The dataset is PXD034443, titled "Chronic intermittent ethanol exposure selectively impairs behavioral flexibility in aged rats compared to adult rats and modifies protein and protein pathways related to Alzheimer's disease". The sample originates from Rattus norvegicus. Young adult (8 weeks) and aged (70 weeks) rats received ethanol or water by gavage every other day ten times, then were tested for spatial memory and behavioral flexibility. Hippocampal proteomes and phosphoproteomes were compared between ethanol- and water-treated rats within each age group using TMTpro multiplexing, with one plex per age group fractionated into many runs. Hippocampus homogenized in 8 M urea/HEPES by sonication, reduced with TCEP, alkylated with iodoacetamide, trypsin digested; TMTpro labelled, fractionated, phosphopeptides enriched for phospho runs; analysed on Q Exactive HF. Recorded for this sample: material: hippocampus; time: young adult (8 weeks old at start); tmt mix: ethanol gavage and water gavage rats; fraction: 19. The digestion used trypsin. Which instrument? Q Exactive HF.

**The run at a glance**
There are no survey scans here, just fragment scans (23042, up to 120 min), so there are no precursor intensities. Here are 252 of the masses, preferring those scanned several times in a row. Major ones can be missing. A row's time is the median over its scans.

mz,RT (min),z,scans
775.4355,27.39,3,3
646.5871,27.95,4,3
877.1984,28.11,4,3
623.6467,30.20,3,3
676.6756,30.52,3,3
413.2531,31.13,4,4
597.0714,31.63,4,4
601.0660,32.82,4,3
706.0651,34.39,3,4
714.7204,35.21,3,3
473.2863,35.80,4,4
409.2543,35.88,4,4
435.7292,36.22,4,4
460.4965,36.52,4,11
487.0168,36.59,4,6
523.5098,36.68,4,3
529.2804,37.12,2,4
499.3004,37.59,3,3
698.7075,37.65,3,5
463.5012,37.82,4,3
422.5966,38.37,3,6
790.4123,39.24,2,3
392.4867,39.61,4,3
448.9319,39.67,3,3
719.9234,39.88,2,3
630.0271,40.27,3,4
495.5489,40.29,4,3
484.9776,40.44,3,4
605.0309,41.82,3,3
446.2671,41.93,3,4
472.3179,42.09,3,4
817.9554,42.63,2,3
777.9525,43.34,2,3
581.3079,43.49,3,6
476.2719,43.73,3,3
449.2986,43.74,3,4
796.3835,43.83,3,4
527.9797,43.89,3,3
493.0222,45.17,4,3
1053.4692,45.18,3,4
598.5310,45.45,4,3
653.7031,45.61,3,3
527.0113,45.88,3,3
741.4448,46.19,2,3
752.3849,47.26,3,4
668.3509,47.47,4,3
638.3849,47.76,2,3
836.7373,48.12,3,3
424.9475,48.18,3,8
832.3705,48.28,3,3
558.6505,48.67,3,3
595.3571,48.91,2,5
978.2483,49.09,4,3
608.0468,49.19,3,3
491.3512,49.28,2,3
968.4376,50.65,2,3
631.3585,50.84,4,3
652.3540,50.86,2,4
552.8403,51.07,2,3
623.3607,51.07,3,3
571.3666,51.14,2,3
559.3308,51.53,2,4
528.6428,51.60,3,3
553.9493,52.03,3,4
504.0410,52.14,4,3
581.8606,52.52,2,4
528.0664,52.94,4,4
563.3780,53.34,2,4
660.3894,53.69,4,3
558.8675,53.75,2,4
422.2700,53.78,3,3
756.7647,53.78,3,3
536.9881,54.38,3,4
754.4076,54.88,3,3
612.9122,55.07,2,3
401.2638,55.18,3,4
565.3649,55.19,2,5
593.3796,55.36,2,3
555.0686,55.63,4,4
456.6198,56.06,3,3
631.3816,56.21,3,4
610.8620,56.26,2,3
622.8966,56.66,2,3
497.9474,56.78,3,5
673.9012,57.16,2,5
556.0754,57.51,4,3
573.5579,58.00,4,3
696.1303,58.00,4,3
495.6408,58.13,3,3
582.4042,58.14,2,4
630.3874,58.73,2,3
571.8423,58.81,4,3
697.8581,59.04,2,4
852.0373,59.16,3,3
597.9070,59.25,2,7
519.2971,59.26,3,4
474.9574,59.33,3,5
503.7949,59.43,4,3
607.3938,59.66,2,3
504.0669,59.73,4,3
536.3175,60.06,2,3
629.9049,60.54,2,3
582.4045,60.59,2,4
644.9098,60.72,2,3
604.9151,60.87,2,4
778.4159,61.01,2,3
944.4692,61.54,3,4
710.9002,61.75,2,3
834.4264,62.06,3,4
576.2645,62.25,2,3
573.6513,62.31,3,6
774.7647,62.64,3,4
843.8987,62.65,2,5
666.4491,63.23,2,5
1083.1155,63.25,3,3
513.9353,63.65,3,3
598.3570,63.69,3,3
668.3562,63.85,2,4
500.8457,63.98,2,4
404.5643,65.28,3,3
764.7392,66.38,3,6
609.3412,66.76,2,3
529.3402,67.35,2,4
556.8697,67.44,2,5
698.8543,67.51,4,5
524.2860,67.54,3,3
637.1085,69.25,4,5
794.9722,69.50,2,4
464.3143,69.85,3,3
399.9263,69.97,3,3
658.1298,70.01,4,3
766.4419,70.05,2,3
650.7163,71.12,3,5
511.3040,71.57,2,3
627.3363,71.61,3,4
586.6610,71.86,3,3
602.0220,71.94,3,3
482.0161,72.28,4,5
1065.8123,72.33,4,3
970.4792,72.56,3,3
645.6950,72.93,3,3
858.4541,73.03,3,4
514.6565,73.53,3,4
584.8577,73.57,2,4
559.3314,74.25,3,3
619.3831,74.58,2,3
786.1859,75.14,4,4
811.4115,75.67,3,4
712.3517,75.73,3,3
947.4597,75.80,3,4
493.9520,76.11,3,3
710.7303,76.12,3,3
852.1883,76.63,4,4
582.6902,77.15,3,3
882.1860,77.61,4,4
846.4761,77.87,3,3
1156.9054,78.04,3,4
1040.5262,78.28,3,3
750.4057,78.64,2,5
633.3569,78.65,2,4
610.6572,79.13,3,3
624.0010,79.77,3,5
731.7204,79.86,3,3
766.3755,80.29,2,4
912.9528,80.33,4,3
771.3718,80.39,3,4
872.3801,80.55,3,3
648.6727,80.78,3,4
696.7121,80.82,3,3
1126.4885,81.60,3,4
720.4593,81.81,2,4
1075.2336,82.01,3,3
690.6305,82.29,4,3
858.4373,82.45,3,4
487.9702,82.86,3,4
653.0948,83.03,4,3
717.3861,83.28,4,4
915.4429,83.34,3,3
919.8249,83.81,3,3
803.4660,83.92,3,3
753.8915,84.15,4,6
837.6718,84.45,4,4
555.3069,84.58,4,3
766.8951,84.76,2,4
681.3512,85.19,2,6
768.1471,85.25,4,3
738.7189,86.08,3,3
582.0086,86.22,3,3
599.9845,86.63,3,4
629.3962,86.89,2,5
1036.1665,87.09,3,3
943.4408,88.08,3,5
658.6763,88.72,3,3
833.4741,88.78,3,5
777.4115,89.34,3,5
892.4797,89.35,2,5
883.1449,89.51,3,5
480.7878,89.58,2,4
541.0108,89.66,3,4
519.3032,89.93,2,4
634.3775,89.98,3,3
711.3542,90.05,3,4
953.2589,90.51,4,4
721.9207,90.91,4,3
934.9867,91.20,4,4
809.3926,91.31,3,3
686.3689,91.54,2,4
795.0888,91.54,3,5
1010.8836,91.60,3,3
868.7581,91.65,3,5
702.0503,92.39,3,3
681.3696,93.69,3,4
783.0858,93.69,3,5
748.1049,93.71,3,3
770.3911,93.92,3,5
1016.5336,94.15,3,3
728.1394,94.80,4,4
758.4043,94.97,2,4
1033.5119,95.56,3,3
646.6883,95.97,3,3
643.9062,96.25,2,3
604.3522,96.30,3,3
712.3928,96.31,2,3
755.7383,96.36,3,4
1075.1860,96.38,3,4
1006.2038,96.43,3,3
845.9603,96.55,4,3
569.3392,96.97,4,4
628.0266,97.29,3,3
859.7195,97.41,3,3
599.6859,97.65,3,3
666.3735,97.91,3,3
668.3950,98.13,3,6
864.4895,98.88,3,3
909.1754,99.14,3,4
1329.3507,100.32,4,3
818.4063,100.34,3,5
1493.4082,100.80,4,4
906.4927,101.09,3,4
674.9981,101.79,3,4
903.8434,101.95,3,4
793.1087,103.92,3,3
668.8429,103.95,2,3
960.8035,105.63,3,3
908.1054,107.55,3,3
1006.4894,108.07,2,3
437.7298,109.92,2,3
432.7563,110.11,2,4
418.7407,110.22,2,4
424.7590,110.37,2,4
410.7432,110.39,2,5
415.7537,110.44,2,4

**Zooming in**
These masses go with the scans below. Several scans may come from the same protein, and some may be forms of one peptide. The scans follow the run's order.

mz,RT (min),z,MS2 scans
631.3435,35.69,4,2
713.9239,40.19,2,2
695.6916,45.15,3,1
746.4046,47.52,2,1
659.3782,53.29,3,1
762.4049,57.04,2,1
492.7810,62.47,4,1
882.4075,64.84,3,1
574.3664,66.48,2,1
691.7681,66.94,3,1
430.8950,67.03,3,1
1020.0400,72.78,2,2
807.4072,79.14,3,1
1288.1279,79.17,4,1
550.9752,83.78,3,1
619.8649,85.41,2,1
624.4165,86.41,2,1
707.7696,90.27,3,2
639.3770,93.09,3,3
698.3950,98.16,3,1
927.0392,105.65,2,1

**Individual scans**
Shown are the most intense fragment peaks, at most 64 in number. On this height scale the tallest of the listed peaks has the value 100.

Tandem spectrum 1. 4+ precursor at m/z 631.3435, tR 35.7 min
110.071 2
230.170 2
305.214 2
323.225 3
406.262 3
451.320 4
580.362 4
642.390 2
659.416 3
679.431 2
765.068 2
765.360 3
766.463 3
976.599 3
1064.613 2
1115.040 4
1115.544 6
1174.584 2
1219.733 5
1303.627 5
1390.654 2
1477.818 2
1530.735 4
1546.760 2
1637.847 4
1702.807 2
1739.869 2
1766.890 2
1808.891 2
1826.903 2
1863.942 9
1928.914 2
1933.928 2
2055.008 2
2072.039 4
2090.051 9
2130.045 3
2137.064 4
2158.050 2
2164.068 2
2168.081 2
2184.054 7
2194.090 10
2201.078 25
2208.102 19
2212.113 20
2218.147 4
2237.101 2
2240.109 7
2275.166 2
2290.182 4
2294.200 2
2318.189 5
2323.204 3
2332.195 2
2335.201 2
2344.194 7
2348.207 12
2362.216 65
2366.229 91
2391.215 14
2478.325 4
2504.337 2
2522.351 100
Suggested sequence: [TMTpro]-TPRPEC[Carbamidomethyl]EESRPLSVEK[TMTpro]
How sure: fairly high
Protein: 3'-5' exoribonuclease 1 (Eri1, Q5FVR4)
Explained peaks:
451.320 y1
580.362 y2
679.431 y3
766.463 y4
976.599 y6
1219.733 y8
1477.818 y10
1637.847 y11
1766.890 y12
1863.942 y13
406.262 b1
659.416 b3
1174.584 b7
1303.627 b8
1390.654 b9
1546.760 b10
2072.039 b15
642.390 b3-NH3
1739.869 b12-NH3
1826.903 b13-NH3
2055.008 b15-NH3
2522.351 prec
305.214 whole tag

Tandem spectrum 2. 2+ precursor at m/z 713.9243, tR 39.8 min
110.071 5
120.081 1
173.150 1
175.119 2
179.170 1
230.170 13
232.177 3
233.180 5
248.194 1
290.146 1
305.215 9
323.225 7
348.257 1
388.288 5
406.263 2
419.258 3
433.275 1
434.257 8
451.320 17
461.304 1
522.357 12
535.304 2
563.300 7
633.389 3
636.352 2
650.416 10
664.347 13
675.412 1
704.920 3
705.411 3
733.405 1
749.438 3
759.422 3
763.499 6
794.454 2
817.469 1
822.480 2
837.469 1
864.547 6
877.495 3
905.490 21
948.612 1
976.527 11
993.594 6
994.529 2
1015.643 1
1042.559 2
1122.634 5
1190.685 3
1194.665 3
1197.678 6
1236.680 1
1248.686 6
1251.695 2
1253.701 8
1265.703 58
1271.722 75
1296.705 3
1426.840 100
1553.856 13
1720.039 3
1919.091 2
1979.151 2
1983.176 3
Suggested sequence: [TMTpro]-EETLQAK[TMTpro]
How sure: high
Protein: Nitric oxide synthase 1 (Nos1, P29476)
Explained peaks:
451.320 y1
522.357 y2
650.416 y3
763.499 y4
864.547 y5
993.594 y6
434.257 b1
563.300 b2
664.347 b3
905.490 b5
976.527 b6
633.389 y3-NH3
759.422 b4-H2O
406.263 a1
535.304 a2
636.352 a3
877.495 a5
704.920 prec-H2O++
705.411 prec-NH3++
1426.840 prec
305.215 whole tag

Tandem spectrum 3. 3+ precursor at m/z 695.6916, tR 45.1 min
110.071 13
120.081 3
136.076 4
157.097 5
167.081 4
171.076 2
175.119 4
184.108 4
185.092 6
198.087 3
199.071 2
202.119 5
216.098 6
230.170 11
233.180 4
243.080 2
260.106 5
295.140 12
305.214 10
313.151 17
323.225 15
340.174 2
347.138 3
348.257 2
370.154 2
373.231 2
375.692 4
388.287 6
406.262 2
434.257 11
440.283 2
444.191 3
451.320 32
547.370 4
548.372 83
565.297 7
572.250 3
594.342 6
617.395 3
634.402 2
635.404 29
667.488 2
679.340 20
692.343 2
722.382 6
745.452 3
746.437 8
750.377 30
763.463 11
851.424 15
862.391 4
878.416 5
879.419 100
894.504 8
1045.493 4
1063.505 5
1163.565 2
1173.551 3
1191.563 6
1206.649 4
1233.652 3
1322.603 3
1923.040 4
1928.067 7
Suggested sequence: [TMTpro]-EMNAEPSQMQSPK[TMTpro]
How sure: high
Protein: Partitioning defective 3 homolog (Pard3, Q9Z340)
Explained peaks:
451.320 y1
548.372 y2
635.404 y3
763.463 y4
894.504 y5
1206.649 y8
434.257 b1
565.297 b2
679.340 b3
750.377 b4
879.419 b5
1063.505 b7
1191.563 b8
1322.603 b9
617.395 y3-H2O
745.452 y4-H2O
746.437 y4-NH3
373.231 y4-H2O++
862.391 b5-NH3
1045.493 b7-H2O
1173.551 b8-H2O
406.262 a1
722.382 a4
851.424 a5
1163.565 a8
157.097 int. PS-CO
167.081 int. PS-H2O
185.092 int. PS
198.087 int. SQ-H2O
216.098 int. SQ
260.106 int. QM
295.140 int. PSQ-H2O
313.151 int. PSQ
347.138 int. SQM
444.191 int. PSQM
572.250 int. PSQMQ
305.214 whole tag

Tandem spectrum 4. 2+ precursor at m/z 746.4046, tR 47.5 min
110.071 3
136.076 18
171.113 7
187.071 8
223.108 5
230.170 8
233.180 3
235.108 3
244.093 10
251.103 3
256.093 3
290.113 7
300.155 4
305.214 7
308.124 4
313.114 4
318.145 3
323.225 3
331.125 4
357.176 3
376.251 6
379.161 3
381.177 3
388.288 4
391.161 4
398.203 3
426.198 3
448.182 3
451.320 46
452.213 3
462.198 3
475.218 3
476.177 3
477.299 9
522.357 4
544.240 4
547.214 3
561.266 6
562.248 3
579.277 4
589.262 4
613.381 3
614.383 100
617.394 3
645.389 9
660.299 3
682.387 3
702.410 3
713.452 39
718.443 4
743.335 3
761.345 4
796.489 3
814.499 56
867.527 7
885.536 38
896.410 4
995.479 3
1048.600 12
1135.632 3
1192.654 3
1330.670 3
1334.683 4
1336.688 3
Suggested sequence: LGEGSYATVYK[TMTpro]
How sure: high
Protein: Cyclin-dependent kinase 14 (Cdk14, A0A8I6A7V5)
Explained peaks:
451.320 y1
614.383 y2
713.452 y3
814.499 y4
885.536 y5
1048.600 y6
1135.632 y7
1192.654 y8
171.113 b2
300.155 b3
357.176 b4
796.489 y4-H2O
867.527 y5-H2O
426.198 b5-H2O
589.262 b6-H2O
660.299 b7-H2O
761.345 b8-H2O
187.071 int. GE
223.108 int. SY-CO
235.108 int. YA
244.093 int. GEG
251.103 int. SY
290.113 int. GSY-H2O
308.124 int. GSY
331.125 int. GEGS
379.161 int. GSYA
136.076 immonium Y
305.214 whole tag

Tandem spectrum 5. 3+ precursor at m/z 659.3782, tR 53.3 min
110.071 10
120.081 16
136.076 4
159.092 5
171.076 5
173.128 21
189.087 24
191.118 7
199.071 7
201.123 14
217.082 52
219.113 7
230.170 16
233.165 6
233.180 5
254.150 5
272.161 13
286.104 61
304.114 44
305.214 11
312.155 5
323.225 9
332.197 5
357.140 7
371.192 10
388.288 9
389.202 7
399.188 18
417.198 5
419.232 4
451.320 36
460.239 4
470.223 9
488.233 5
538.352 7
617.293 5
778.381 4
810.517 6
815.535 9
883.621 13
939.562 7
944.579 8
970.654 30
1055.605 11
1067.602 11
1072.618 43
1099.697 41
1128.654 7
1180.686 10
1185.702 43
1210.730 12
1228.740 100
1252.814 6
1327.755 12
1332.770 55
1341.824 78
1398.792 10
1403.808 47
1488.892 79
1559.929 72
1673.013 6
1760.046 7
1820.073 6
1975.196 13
Suggested sequence: SESIAFIEESK[TMTpro]K[TMTpro]
How sure: high
Protein: Nitric oxide synthase 1 (Nos1, P29476)
Explained peaks:
451.320 y1
883.621 y2
970.654 y3
1099.697 y4
1228.740 y5
1341.824 y6
1488.892 y7
1559.929 y8
1673.013 y9
1760.046 y10
217.082 b2
304.114 b3
417.198 b4
488.233 b5
1210.730 y5-H2O
199.071 b2-H2O
286.104 b3-H2O
399.188 b4-H2O
470.223 b5-H2O
617.293 b6-H2O
189.087 a2
389.202 a4
460.239 a5
173.128 int. SI-CO
191.118 int. AF-CO
201.123 int. SI
219.113 int. AF
254.150 int. SIA-H2O
272.161 int. SIA
332.197 int. IAF
419.232 int. SIAF
120.081 immonium F
305.214 whole tag

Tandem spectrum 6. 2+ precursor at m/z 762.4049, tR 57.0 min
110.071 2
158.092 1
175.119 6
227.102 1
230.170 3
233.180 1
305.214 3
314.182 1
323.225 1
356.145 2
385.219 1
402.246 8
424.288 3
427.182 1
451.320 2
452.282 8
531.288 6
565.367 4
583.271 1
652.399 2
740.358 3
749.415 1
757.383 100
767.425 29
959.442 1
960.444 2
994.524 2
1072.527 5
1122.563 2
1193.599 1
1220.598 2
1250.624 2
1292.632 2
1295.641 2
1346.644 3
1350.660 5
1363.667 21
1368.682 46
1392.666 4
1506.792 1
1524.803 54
Suggested sequence: [TMTpro]-FISDPEEAGVR
How sure: high
Protein: N-acyl-phosphatidylethanolamine-hydrolyzing phospholipase D (Napepld, Q769K2)
Explained peaks:
175.119 y1
402.246 y4
531.288 y5
757.383 y7
959.442 y9
1072.527 y10
452.282 b1
565.367 b2
652.399 b3
767.425 b4
1122.563 b7
1193.599 b8
1250.624 b9
158.092 y1-NH3
314.182 y3-NH3
385.219 y4-NH3
740.358 y7-NH3
749.415 b4-H2O
424.288 a1
227.102 int. PE
356.145 int. PEE
427.182 int. PEEA
583.271 int. PEEAGV
305.214 whole tag

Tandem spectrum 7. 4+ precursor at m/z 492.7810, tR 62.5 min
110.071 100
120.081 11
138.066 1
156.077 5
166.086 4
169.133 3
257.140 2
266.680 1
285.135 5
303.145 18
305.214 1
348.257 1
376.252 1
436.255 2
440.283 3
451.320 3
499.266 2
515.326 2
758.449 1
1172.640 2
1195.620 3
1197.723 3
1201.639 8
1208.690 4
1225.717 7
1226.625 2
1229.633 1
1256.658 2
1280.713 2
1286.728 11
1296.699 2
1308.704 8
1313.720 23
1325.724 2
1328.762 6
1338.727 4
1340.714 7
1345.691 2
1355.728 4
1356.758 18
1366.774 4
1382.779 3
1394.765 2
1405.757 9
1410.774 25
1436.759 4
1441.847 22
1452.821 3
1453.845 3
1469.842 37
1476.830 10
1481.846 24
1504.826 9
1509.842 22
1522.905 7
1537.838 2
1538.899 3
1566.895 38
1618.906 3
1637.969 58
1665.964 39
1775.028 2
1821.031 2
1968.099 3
Suggested sequence: not identified

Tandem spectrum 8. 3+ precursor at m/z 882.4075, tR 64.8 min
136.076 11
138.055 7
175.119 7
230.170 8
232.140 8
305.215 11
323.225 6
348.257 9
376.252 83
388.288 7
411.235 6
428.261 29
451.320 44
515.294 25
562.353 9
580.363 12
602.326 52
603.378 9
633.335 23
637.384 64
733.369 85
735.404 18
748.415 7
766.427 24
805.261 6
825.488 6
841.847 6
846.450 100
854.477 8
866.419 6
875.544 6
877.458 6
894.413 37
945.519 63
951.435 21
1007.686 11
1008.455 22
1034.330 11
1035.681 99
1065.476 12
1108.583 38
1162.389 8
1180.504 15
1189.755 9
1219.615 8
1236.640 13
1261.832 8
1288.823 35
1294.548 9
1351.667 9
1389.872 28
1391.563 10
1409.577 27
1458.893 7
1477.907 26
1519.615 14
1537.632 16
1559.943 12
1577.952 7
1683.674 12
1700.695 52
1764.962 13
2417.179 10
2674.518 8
Suggested sequence: [TMTpro]-APC[Carbamidomethyl]TC[Carbamidomethyl]GGGDNDQYVLMSSPVGR
How sure: high
Protein: Insulin receptor substrate 2 (Irs2, F1MAL5)
Explained peaks:
175.119 y1
232.140 y2
428.261 y4
515.294 y5
602.326 y6
733.369 y7
846.450 y8
945.519 y9
1108.583 y10
1236.640 y11
1351.667 y12
376.252 b1
633.335 b3
894.413 b5
951.435 b6
1008.455 b7
1065.476 b8
1180.504 b9
1294.548 b10
1409.577 b11
1537.632 b12
1700.695 b13
411.235 y4-NH3
1219.615 y11-NH3
1391.563 b11-H2O
1519.615 b12-H2O
1683.674 b13-NH3
348.257 a1
866.419 a5
136.076 immonium Y
305.215 whole tag

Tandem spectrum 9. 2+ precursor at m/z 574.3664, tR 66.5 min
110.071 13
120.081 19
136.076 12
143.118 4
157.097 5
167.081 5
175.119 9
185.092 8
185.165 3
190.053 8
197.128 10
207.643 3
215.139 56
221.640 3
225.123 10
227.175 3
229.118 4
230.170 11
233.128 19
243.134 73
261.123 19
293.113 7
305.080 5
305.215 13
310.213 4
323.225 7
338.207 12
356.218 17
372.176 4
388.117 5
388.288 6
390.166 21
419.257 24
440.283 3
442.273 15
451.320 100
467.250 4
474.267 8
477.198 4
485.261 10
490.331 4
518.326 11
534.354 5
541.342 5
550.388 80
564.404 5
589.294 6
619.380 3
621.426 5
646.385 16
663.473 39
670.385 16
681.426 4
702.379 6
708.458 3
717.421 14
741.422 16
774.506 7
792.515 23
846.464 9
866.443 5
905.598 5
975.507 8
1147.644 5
Suggested sequence: [Acetyl]-EVTIVIK[TMTpro]
How sure: low
Protein: Similar to human chromosome 5 open reading frame 34 (C2h5orf34, A0ABK0LMF0), if the peptide is right
Explained peaks:
451.320 y1
564.404 y2
663.473 y3
372.176 b3
485.261 b4
467.250 b4-H2O
243.134 a2
305.215 whole tag

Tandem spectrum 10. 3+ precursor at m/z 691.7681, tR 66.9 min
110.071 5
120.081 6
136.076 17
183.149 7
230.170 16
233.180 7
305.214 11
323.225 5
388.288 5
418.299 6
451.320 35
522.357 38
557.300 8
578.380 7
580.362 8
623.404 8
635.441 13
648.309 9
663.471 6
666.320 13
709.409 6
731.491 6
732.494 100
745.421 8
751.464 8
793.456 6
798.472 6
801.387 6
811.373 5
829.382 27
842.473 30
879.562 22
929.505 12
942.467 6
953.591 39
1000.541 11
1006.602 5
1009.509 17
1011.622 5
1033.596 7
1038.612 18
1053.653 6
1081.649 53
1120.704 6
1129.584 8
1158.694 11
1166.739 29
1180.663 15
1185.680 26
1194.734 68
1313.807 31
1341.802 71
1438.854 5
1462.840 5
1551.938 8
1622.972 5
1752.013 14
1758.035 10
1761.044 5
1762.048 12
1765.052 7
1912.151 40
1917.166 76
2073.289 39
Suggested sequence: [TMTpro]-TK[TMTpro]DQLFPLAK[TMTpro]
How sure: high
Protein: Nitric oxide synthase 1 (Nos1, P29476)
Explained peaks:
451.320 y1
522.357 y2
635.441 y3
732.494 y4
879.562 y5
1120.704 y7
953.591 b3
1081.649 b4
1194.734 b5
1341.802 b6
1438.854 b7
1551.938 b8
1622.972 b9
1053.653 a4
1166.739 a5
1313.807 a6
2073.289 prec
120.081 immonium F
305.214 whole tag

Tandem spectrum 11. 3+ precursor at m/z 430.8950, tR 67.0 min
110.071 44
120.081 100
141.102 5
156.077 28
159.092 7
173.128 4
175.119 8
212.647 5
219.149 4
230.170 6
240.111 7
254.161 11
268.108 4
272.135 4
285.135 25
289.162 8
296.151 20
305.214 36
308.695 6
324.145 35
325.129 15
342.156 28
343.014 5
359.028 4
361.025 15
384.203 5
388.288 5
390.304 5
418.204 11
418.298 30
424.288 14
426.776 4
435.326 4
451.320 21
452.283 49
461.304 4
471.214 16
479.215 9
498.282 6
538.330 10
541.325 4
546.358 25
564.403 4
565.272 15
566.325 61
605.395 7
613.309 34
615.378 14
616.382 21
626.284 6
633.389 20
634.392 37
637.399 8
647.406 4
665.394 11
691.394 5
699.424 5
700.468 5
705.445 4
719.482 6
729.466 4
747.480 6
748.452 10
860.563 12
Suggested sequence: [TMTpro]-FNVFHWH
How sure: high
Protein: Beta-hexosaminidase subunit alpha (Hexa, Q641X3)
Explained peaks:
156.077 y1
342.156 y2
479.215 y3
240.111 y3++
626.284 y4
452.283 b1
566.325 b2
665.394 b3
324.145 y2-H2O
424.288 a1
538.330 a2
637.399 a3
384.203 int. VFH
471.214 int. FHW
110.071 immonium H
120.081 immonium F
159.092 immonium W
305.214 whole tag

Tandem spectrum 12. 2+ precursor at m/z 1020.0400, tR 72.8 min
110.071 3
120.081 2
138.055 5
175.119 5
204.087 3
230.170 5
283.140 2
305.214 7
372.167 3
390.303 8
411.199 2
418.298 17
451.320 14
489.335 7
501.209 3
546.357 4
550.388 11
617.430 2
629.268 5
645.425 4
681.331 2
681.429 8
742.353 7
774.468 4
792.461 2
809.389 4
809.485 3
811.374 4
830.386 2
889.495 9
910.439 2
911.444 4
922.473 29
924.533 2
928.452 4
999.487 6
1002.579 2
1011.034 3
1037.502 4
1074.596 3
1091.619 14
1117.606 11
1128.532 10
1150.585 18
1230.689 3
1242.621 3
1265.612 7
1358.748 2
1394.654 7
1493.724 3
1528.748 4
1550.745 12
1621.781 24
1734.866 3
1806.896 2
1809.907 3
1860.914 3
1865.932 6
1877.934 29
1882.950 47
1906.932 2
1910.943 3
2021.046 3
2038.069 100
Suggested sequence: [TMTpro]-IAGVEDIDIQANSAYR
How sure: high
Protein: E3 ubiquitin-protein ligase MGRN1 (Mgrn1, Q5XIQ4)
Explained peaks:
175.119 y1
681.331 y6
809.389 y7
922.473 y8
1037.502 y9
1150.585 y10
1265.612 y11
1394.654 y12
1493.724 y13
1550.745 y14
1621.781 y15
418.298 b1
489.335 b2
546.357 b3
645.425 b4
774.468 b5
889.495 b6
1002.579 b7
1117.606 b8
1230.689 b9
1358.748 b10
390.303 a1
617.430 a4
1011.034 prec-H2O++
305.214 whole tag

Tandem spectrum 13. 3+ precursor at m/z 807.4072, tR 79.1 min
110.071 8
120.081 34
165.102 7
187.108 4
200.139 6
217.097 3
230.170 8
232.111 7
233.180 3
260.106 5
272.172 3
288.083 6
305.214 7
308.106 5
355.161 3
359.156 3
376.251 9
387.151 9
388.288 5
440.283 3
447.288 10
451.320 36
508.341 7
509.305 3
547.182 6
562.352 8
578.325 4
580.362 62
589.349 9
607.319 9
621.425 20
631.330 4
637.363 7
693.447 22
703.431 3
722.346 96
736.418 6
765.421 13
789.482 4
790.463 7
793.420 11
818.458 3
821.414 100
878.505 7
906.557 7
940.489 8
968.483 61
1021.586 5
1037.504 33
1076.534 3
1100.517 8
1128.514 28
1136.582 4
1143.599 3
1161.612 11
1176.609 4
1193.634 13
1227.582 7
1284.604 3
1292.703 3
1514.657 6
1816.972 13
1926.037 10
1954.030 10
Suggested sequence: [TMTpro]-AAC[Carbamidomethyl]DVFC[Carbamidomethyl]VGDDVNIEK[TMTpro]
How sure: high
Protein: Nitric oxide synthase 1 (Nos1, P29476)
Explained peaks:
451.320 y1
580.362 y2
693.447 y3
906.557 y5
1021.586 y6
1193.634 y8
1292.703 y9
376.251 b1
447.288 b2
607.319 b3
722.346 b4
821.414 b5
968.483 b6
1128.514 b7
1227.582 b8
1284.604 b9
1514.657 b11
562.352 y2-H2O
789.482 y4-H2O
790.463 y4-NH3
1176.609 y8-NH3
793.420 a5
940.489 a6
1100.517 a7
232.111 int. C[Carbamidomethyl]V-CO
260.106 int. C[Carbamidomethyl]V
288.083 int. GDD
308.106 int. FC[Carbamidomethyl]
387.151 int. VGDD
120.081 immonium F
305.214 whole tag

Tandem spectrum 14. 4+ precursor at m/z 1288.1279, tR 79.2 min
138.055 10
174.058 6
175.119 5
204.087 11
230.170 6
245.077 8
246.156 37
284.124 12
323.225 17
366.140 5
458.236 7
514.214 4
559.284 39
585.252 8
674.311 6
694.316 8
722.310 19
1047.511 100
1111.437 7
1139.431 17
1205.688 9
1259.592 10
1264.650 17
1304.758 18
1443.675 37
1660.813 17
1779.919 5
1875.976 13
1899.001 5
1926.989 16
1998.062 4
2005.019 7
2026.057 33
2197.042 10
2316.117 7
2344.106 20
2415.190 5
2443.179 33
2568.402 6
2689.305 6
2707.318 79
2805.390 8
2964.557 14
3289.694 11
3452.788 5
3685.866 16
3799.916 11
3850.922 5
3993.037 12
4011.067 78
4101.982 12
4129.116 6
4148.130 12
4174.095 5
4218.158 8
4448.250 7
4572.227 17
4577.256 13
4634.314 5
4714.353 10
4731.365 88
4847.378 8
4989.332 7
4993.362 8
Suggested sequence: no confident match

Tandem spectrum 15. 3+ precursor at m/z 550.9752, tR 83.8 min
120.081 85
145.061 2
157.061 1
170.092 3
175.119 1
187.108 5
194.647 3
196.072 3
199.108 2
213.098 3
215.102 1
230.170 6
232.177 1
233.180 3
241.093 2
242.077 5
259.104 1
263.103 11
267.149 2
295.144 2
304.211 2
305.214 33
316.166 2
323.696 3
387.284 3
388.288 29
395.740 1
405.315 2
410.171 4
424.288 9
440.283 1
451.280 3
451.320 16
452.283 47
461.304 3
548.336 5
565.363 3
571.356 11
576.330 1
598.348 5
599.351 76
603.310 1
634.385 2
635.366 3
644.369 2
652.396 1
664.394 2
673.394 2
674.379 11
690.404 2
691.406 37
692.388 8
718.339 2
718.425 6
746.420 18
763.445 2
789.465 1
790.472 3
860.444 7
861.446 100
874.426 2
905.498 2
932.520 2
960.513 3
Suggested sequence: [TMTpro]-FFFDVGS[Dehydrated]NK[TMTpro]
How sure: low
Protein: RCG49429 (rCG_49429, A6J305), if the peptide is right
Explained peaks:
451.320 y1
565.363 y2
634.385 y3
691.406 y4
790.472 y5
395.740 y5++
905.498 y6
452.283 b1
599.351 b2
746.420 b3
861.446 b4
960.513 b5
548.336 y2-NH3
673.394 y4-H2O
674.379 y4-NH3
424.288 a1
571.356 a2
718.425 a3
932.520 a5
187.108 int. DV-CO
215.102 int. DV
241.093 int. GS[Dehydrated]N
263.103 int. FD
267.149 int. FF-CO
295.144 int. FF
410.171 int. FFD
120.081 immonium F
305.214 whole tag

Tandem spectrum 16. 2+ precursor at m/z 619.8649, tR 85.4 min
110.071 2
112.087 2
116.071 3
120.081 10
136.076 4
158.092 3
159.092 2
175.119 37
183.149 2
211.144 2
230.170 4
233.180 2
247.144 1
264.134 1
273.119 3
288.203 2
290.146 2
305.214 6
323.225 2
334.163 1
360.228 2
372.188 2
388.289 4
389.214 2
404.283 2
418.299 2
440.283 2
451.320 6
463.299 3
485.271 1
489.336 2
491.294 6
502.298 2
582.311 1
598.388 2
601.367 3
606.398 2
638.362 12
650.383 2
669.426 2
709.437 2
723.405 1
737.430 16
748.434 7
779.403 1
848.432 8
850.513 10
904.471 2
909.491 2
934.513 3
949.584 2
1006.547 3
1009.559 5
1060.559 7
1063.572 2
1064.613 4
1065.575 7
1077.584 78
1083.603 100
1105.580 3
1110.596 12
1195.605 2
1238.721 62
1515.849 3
Suggested sequence: [TMTpro]-WFVLVDR
How sure: high
Protein: Pleckstrin homology domain containing A6 (Plekha6, A0A8I6AI30)
Explained peaks:
175.119 y1
290.146 y2
389.214 y3
502.298 y4
601.367 y5
748.434 y6
491.294 b1
638.362 b2
737.430 b3
850.513 b4
949.584 b5
1064.613 b6
158.092 y1-NH3
273.119 y2-NH3
372.188 y3-NH3
485.271 y4-NH3
463.299 a1
709.437 a3
1238.721 prec
360.228 int. FVL
112.087 immonium R-NH3
120.081 immonium F
159.092 immonium W
305.214 whole tag

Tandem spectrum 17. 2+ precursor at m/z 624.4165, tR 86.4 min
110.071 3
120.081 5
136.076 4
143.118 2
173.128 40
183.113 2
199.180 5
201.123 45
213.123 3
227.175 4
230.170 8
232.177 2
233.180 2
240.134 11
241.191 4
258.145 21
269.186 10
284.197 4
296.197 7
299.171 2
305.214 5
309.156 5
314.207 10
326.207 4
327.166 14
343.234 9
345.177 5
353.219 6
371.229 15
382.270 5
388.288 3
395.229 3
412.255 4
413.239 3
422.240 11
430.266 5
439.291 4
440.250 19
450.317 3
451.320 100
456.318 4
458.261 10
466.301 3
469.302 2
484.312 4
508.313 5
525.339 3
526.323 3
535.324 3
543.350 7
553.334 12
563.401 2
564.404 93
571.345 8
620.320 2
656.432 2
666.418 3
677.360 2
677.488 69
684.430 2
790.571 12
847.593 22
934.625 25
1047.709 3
Suggested sequence: SLLSGLLIK[TMTpro]
How sure: high
Protein: RAC-gamma serine/threonine-protein kinase (Akt3, Q63484)
Explained peaks:
451.320 y1
564.404 y2
677.488 y3
790.571 y4
847.593 y5
934.625 y6
1047.709 y7
201.123 b2
314.207 b3
458.261 b5
571.345 b6
684.430 b7
183.113 b2-H2O
296.197 b3-H2O
440.250 b5-H2O
553.334 b6-H2O
666.418 b7-H2O
173.128 a2
430.266 a5
543.350 a6
656.432 a7
199.180 int. LL-CO
227.175 int. LL
240.134 int. LSG-H2O
258.145 int. LSG
284.197 int. GLL
371.229 int. LLSG
305.214 whole tag

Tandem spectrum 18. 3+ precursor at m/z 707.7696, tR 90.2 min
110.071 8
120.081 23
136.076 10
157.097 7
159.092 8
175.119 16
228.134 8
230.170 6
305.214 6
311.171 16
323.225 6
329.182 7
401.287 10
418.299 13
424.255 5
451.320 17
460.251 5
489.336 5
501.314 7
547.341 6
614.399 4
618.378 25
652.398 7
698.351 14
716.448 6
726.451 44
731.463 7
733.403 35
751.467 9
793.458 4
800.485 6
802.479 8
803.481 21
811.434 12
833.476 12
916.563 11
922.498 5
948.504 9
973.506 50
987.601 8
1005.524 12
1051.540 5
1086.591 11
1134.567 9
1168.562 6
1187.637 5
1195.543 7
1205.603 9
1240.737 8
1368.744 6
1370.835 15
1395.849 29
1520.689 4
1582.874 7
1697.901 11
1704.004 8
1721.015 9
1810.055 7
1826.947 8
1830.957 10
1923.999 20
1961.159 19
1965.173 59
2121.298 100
Suggested sequence: [TMTpro]-ISFVPK[TMTpro]DPIDLLR
How sure: high
Protein: FERM and PDZ domain-containing protein 4 (Frmpd4, A0A8I6ALA6)
Explained peaks:
175.119 y1
401.287 y3
726.451 y6
1370.835 y9
1704.004 y12
418.299 b1
652.398 b3
751.467 b4
1395.849 b7
1721.015 b10
2121.298 prec
120.081 immonium F
305.214 whole tag

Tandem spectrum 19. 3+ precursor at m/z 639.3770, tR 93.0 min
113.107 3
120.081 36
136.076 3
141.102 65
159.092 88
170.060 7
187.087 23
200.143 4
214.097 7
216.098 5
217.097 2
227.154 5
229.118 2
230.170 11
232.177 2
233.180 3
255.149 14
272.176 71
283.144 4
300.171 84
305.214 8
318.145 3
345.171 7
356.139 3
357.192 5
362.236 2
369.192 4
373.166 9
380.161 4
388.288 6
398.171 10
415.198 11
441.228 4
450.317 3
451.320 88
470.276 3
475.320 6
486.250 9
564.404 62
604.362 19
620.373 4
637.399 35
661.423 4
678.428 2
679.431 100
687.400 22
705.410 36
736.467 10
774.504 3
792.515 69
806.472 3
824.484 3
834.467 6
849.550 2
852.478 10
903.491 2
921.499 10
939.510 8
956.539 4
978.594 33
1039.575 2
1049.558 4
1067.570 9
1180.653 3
Suggested sequence: [TMTpro]-GLETFSQLVWK[TMTpro]
How sure: high
Protein: Beta-hexosaminidase subunit alpha (Hexa, Q641X3)
Explained peaks:
451.320 y1
637.399 y2
736.467 y3
849.550 y4
362.236 b1
475.320 b2
604.362 b3
705.410 b4
852.478 b5
939.510 b6
1067.570 b7
1180.653 b8
620.373 y2-NH3
687.400 b4-H2O
834.467 b5-H2O
921.499 b6-H2O
1049.558 b7-H2O
824.484 a5
1039.575 a7
120.081 immonium F
159.092 immonium W
305.214 whole tag

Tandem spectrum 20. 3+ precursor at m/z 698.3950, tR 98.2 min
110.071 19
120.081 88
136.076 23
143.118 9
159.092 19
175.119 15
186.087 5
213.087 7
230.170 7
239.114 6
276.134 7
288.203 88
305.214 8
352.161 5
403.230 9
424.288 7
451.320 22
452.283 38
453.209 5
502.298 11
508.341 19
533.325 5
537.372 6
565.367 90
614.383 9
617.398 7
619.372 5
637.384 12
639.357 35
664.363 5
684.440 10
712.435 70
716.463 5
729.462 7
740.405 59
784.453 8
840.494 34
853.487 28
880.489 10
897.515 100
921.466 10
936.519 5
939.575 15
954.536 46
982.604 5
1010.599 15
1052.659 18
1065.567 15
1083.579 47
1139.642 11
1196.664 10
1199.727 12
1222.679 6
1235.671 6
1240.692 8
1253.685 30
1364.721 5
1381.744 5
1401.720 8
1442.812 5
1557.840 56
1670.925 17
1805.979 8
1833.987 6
Suggested sequence: [TMTpro]-FLFQGLETLTHVDLR
How sure: high
Protein: Leucine-rich repeat LGI family, member 4 (Lgi4, F7FDT1)
Explained peaks:
175.119 y1
288.203 y2
403.230 y3
502.298 y4
639.357 y5
740.405 y6
853.487 y7
954.536 y8
1083.579 y9
1196.664 y10
1253.685 y11
1381.744 y12
452.283 b1
565.367 b2
712.435 b3
840.494 b4
897.515 b5
1010.599 b6
1139.642 b7
1240.692 b8
1805.979 b13
936.519 y8-H2O
1065.567 y9-H2O
1235.671 y11-H2O
1364.721 y12-NH3
880.489 b5-NH3
1222.679 b8-H2O
424.288 a1
537.372 a2
684.440 a3
982.604 a6
186.087 int. QG
239.114 int. TH
276.134 int. FQ
352.161 int. HVD
453.209 int. THVD
110.071 immonium H
120.081 immonium F
305.214 whole tag

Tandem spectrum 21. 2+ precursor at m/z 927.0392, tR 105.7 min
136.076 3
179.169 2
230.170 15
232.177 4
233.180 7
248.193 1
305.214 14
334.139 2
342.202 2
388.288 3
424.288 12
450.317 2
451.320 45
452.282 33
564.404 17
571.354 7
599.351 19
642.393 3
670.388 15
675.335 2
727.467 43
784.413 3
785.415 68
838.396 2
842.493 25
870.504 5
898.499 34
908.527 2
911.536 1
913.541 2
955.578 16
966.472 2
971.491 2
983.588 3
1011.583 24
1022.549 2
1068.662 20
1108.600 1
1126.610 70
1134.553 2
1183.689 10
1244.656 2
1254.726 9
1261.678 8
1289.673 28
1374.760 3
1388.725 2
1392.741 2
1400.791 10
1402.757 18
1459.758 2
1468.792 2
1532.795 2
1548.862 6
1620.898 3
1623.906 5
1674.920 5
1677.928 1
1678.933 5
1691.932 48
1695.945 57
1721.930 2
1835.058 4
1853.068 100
Suggested sequence: [TMTpro]-FFADLLDYIK[TMTpro]
How sure: high
Protein: Hypoxanthine-guanine phosphoribosyltransferase (Hprt1, P27605)
Explained peaks:
451.320 y1
564.404 y2
727.467 y3
842.493 y4
955.578 y5
1068.662 y6
1183.689 y7
1254.726 y8
452.282 b1
599.351 b2
670.388 b3
785.415 b4
898.499 b5
1011.583 b6
1126.610 b7
1289.673 b8
1402.757 b9
1108.600 b7-H2O
424.288 a1
571.354 a2
642.393 a3
870.504 a5
983.588 a6
1261.678 a8
1374.760 a9
1853.068 prec
334.139 int. FAD
342.202 int. DLL
136.076 immonium Y
305.214 whole tag

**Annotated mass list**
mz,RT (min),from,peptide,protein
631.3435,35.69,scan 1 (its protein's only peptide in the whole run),[TMTpro]-TPRPEC[Carbamidomethyl]EESRPLSVEK[TMTpro],Eri1 (rests on one peptide)
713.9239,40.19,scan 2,[TMTpro]-EETLQAK[TMTpro],Nos1
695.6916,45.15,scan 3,[TMTpro]-EMNAEPSQMQSPK[TMTpro],Pard3
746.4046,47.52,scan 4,LGEGSYATVYK[TMTpro],Cdk14
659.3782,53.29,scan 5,SESIAFIEESK[TMTpro]K[TMTpro],Nos1
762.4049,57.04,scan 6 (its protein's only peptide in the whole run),[TMTpro]-FISDPEEAGVR,Napepld (rests on one peptide)
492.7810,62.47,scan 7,unassigned,-
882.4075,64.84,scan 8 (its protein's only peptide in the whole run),[TMTpro]-APC[Carbamidomethyl]TC[Carbamidomethyl]GGGDNDQYVLMSSPVGR,Irs2 (rests on one peptide)
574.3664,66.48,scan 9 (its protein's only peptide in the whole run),[Acetyl]-EVTIVIK[TMTpro] (only a guess),"C2h5orf34, if the peptide is right (rests on one peptide)"
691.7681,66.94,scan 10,[TMTpro]-TK[TMTpro]DQLFPLAK[TMTpro],Nos1
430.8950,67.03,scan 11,[TMTpro]-FNVFHWH,Hexa
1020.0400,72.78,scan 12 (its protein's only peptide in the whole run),[TMTpro]-IAGVEDIDIQANSAYR,Mgrn1 (rests on one peptide)
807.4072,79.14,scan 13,[TMTpro]-AAC[Carbamidomethyl]DVFC[Carbamidomethyl]VGDDVNIEK[TMTpro],Nos1
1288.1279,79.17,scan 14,unassigned,-
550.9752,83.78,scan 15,[TMTpro]-FFFDVGS[Dehydrated]NK[TMTpro] (only a guess),"RCG49429 (A6J305), if the peptide is right"
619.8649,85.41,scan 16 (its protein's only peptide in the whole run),[TMTpro]-WFVLVDR,Plekha6 (rests on one peptide)
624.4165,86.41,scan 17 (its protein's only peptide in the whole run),SLLSGLLIK[TMTpro],Akt3 (rests on one peptide)
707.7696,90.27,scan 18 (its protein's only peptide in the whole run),[TMTpro]-ISFVPK[TMTpro]DPIDLLR,Frmpd4 (rests on one peptide)
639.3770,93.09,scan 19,[TMTpro]-GLETFSQLVWK[TMTpro],Hexa
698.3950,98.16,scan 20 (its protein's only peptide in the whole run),[TMTpro]-FLFQGLETLTHVDLR,Lgi4 (rests on one peptide)
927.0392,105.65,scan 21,[TMTpro]-FFADLLDYIK[TMTpro],Hprt1

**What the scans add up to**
- Scans 2, 5, 10 and 13: 4 peptides of Nitric oxide synthase 1 (Nos1, P29476). These scans cover residues 350-359, 937-952, 1294-1300 and 1410-1421 of its 1429 residues.
- Scans 11 and 19: 2 peptides of Beta-hexosaminidase subunit alpha (Hexa, Q641X3). These scans cover residues 138-148 and 198-204 of its 528 residues.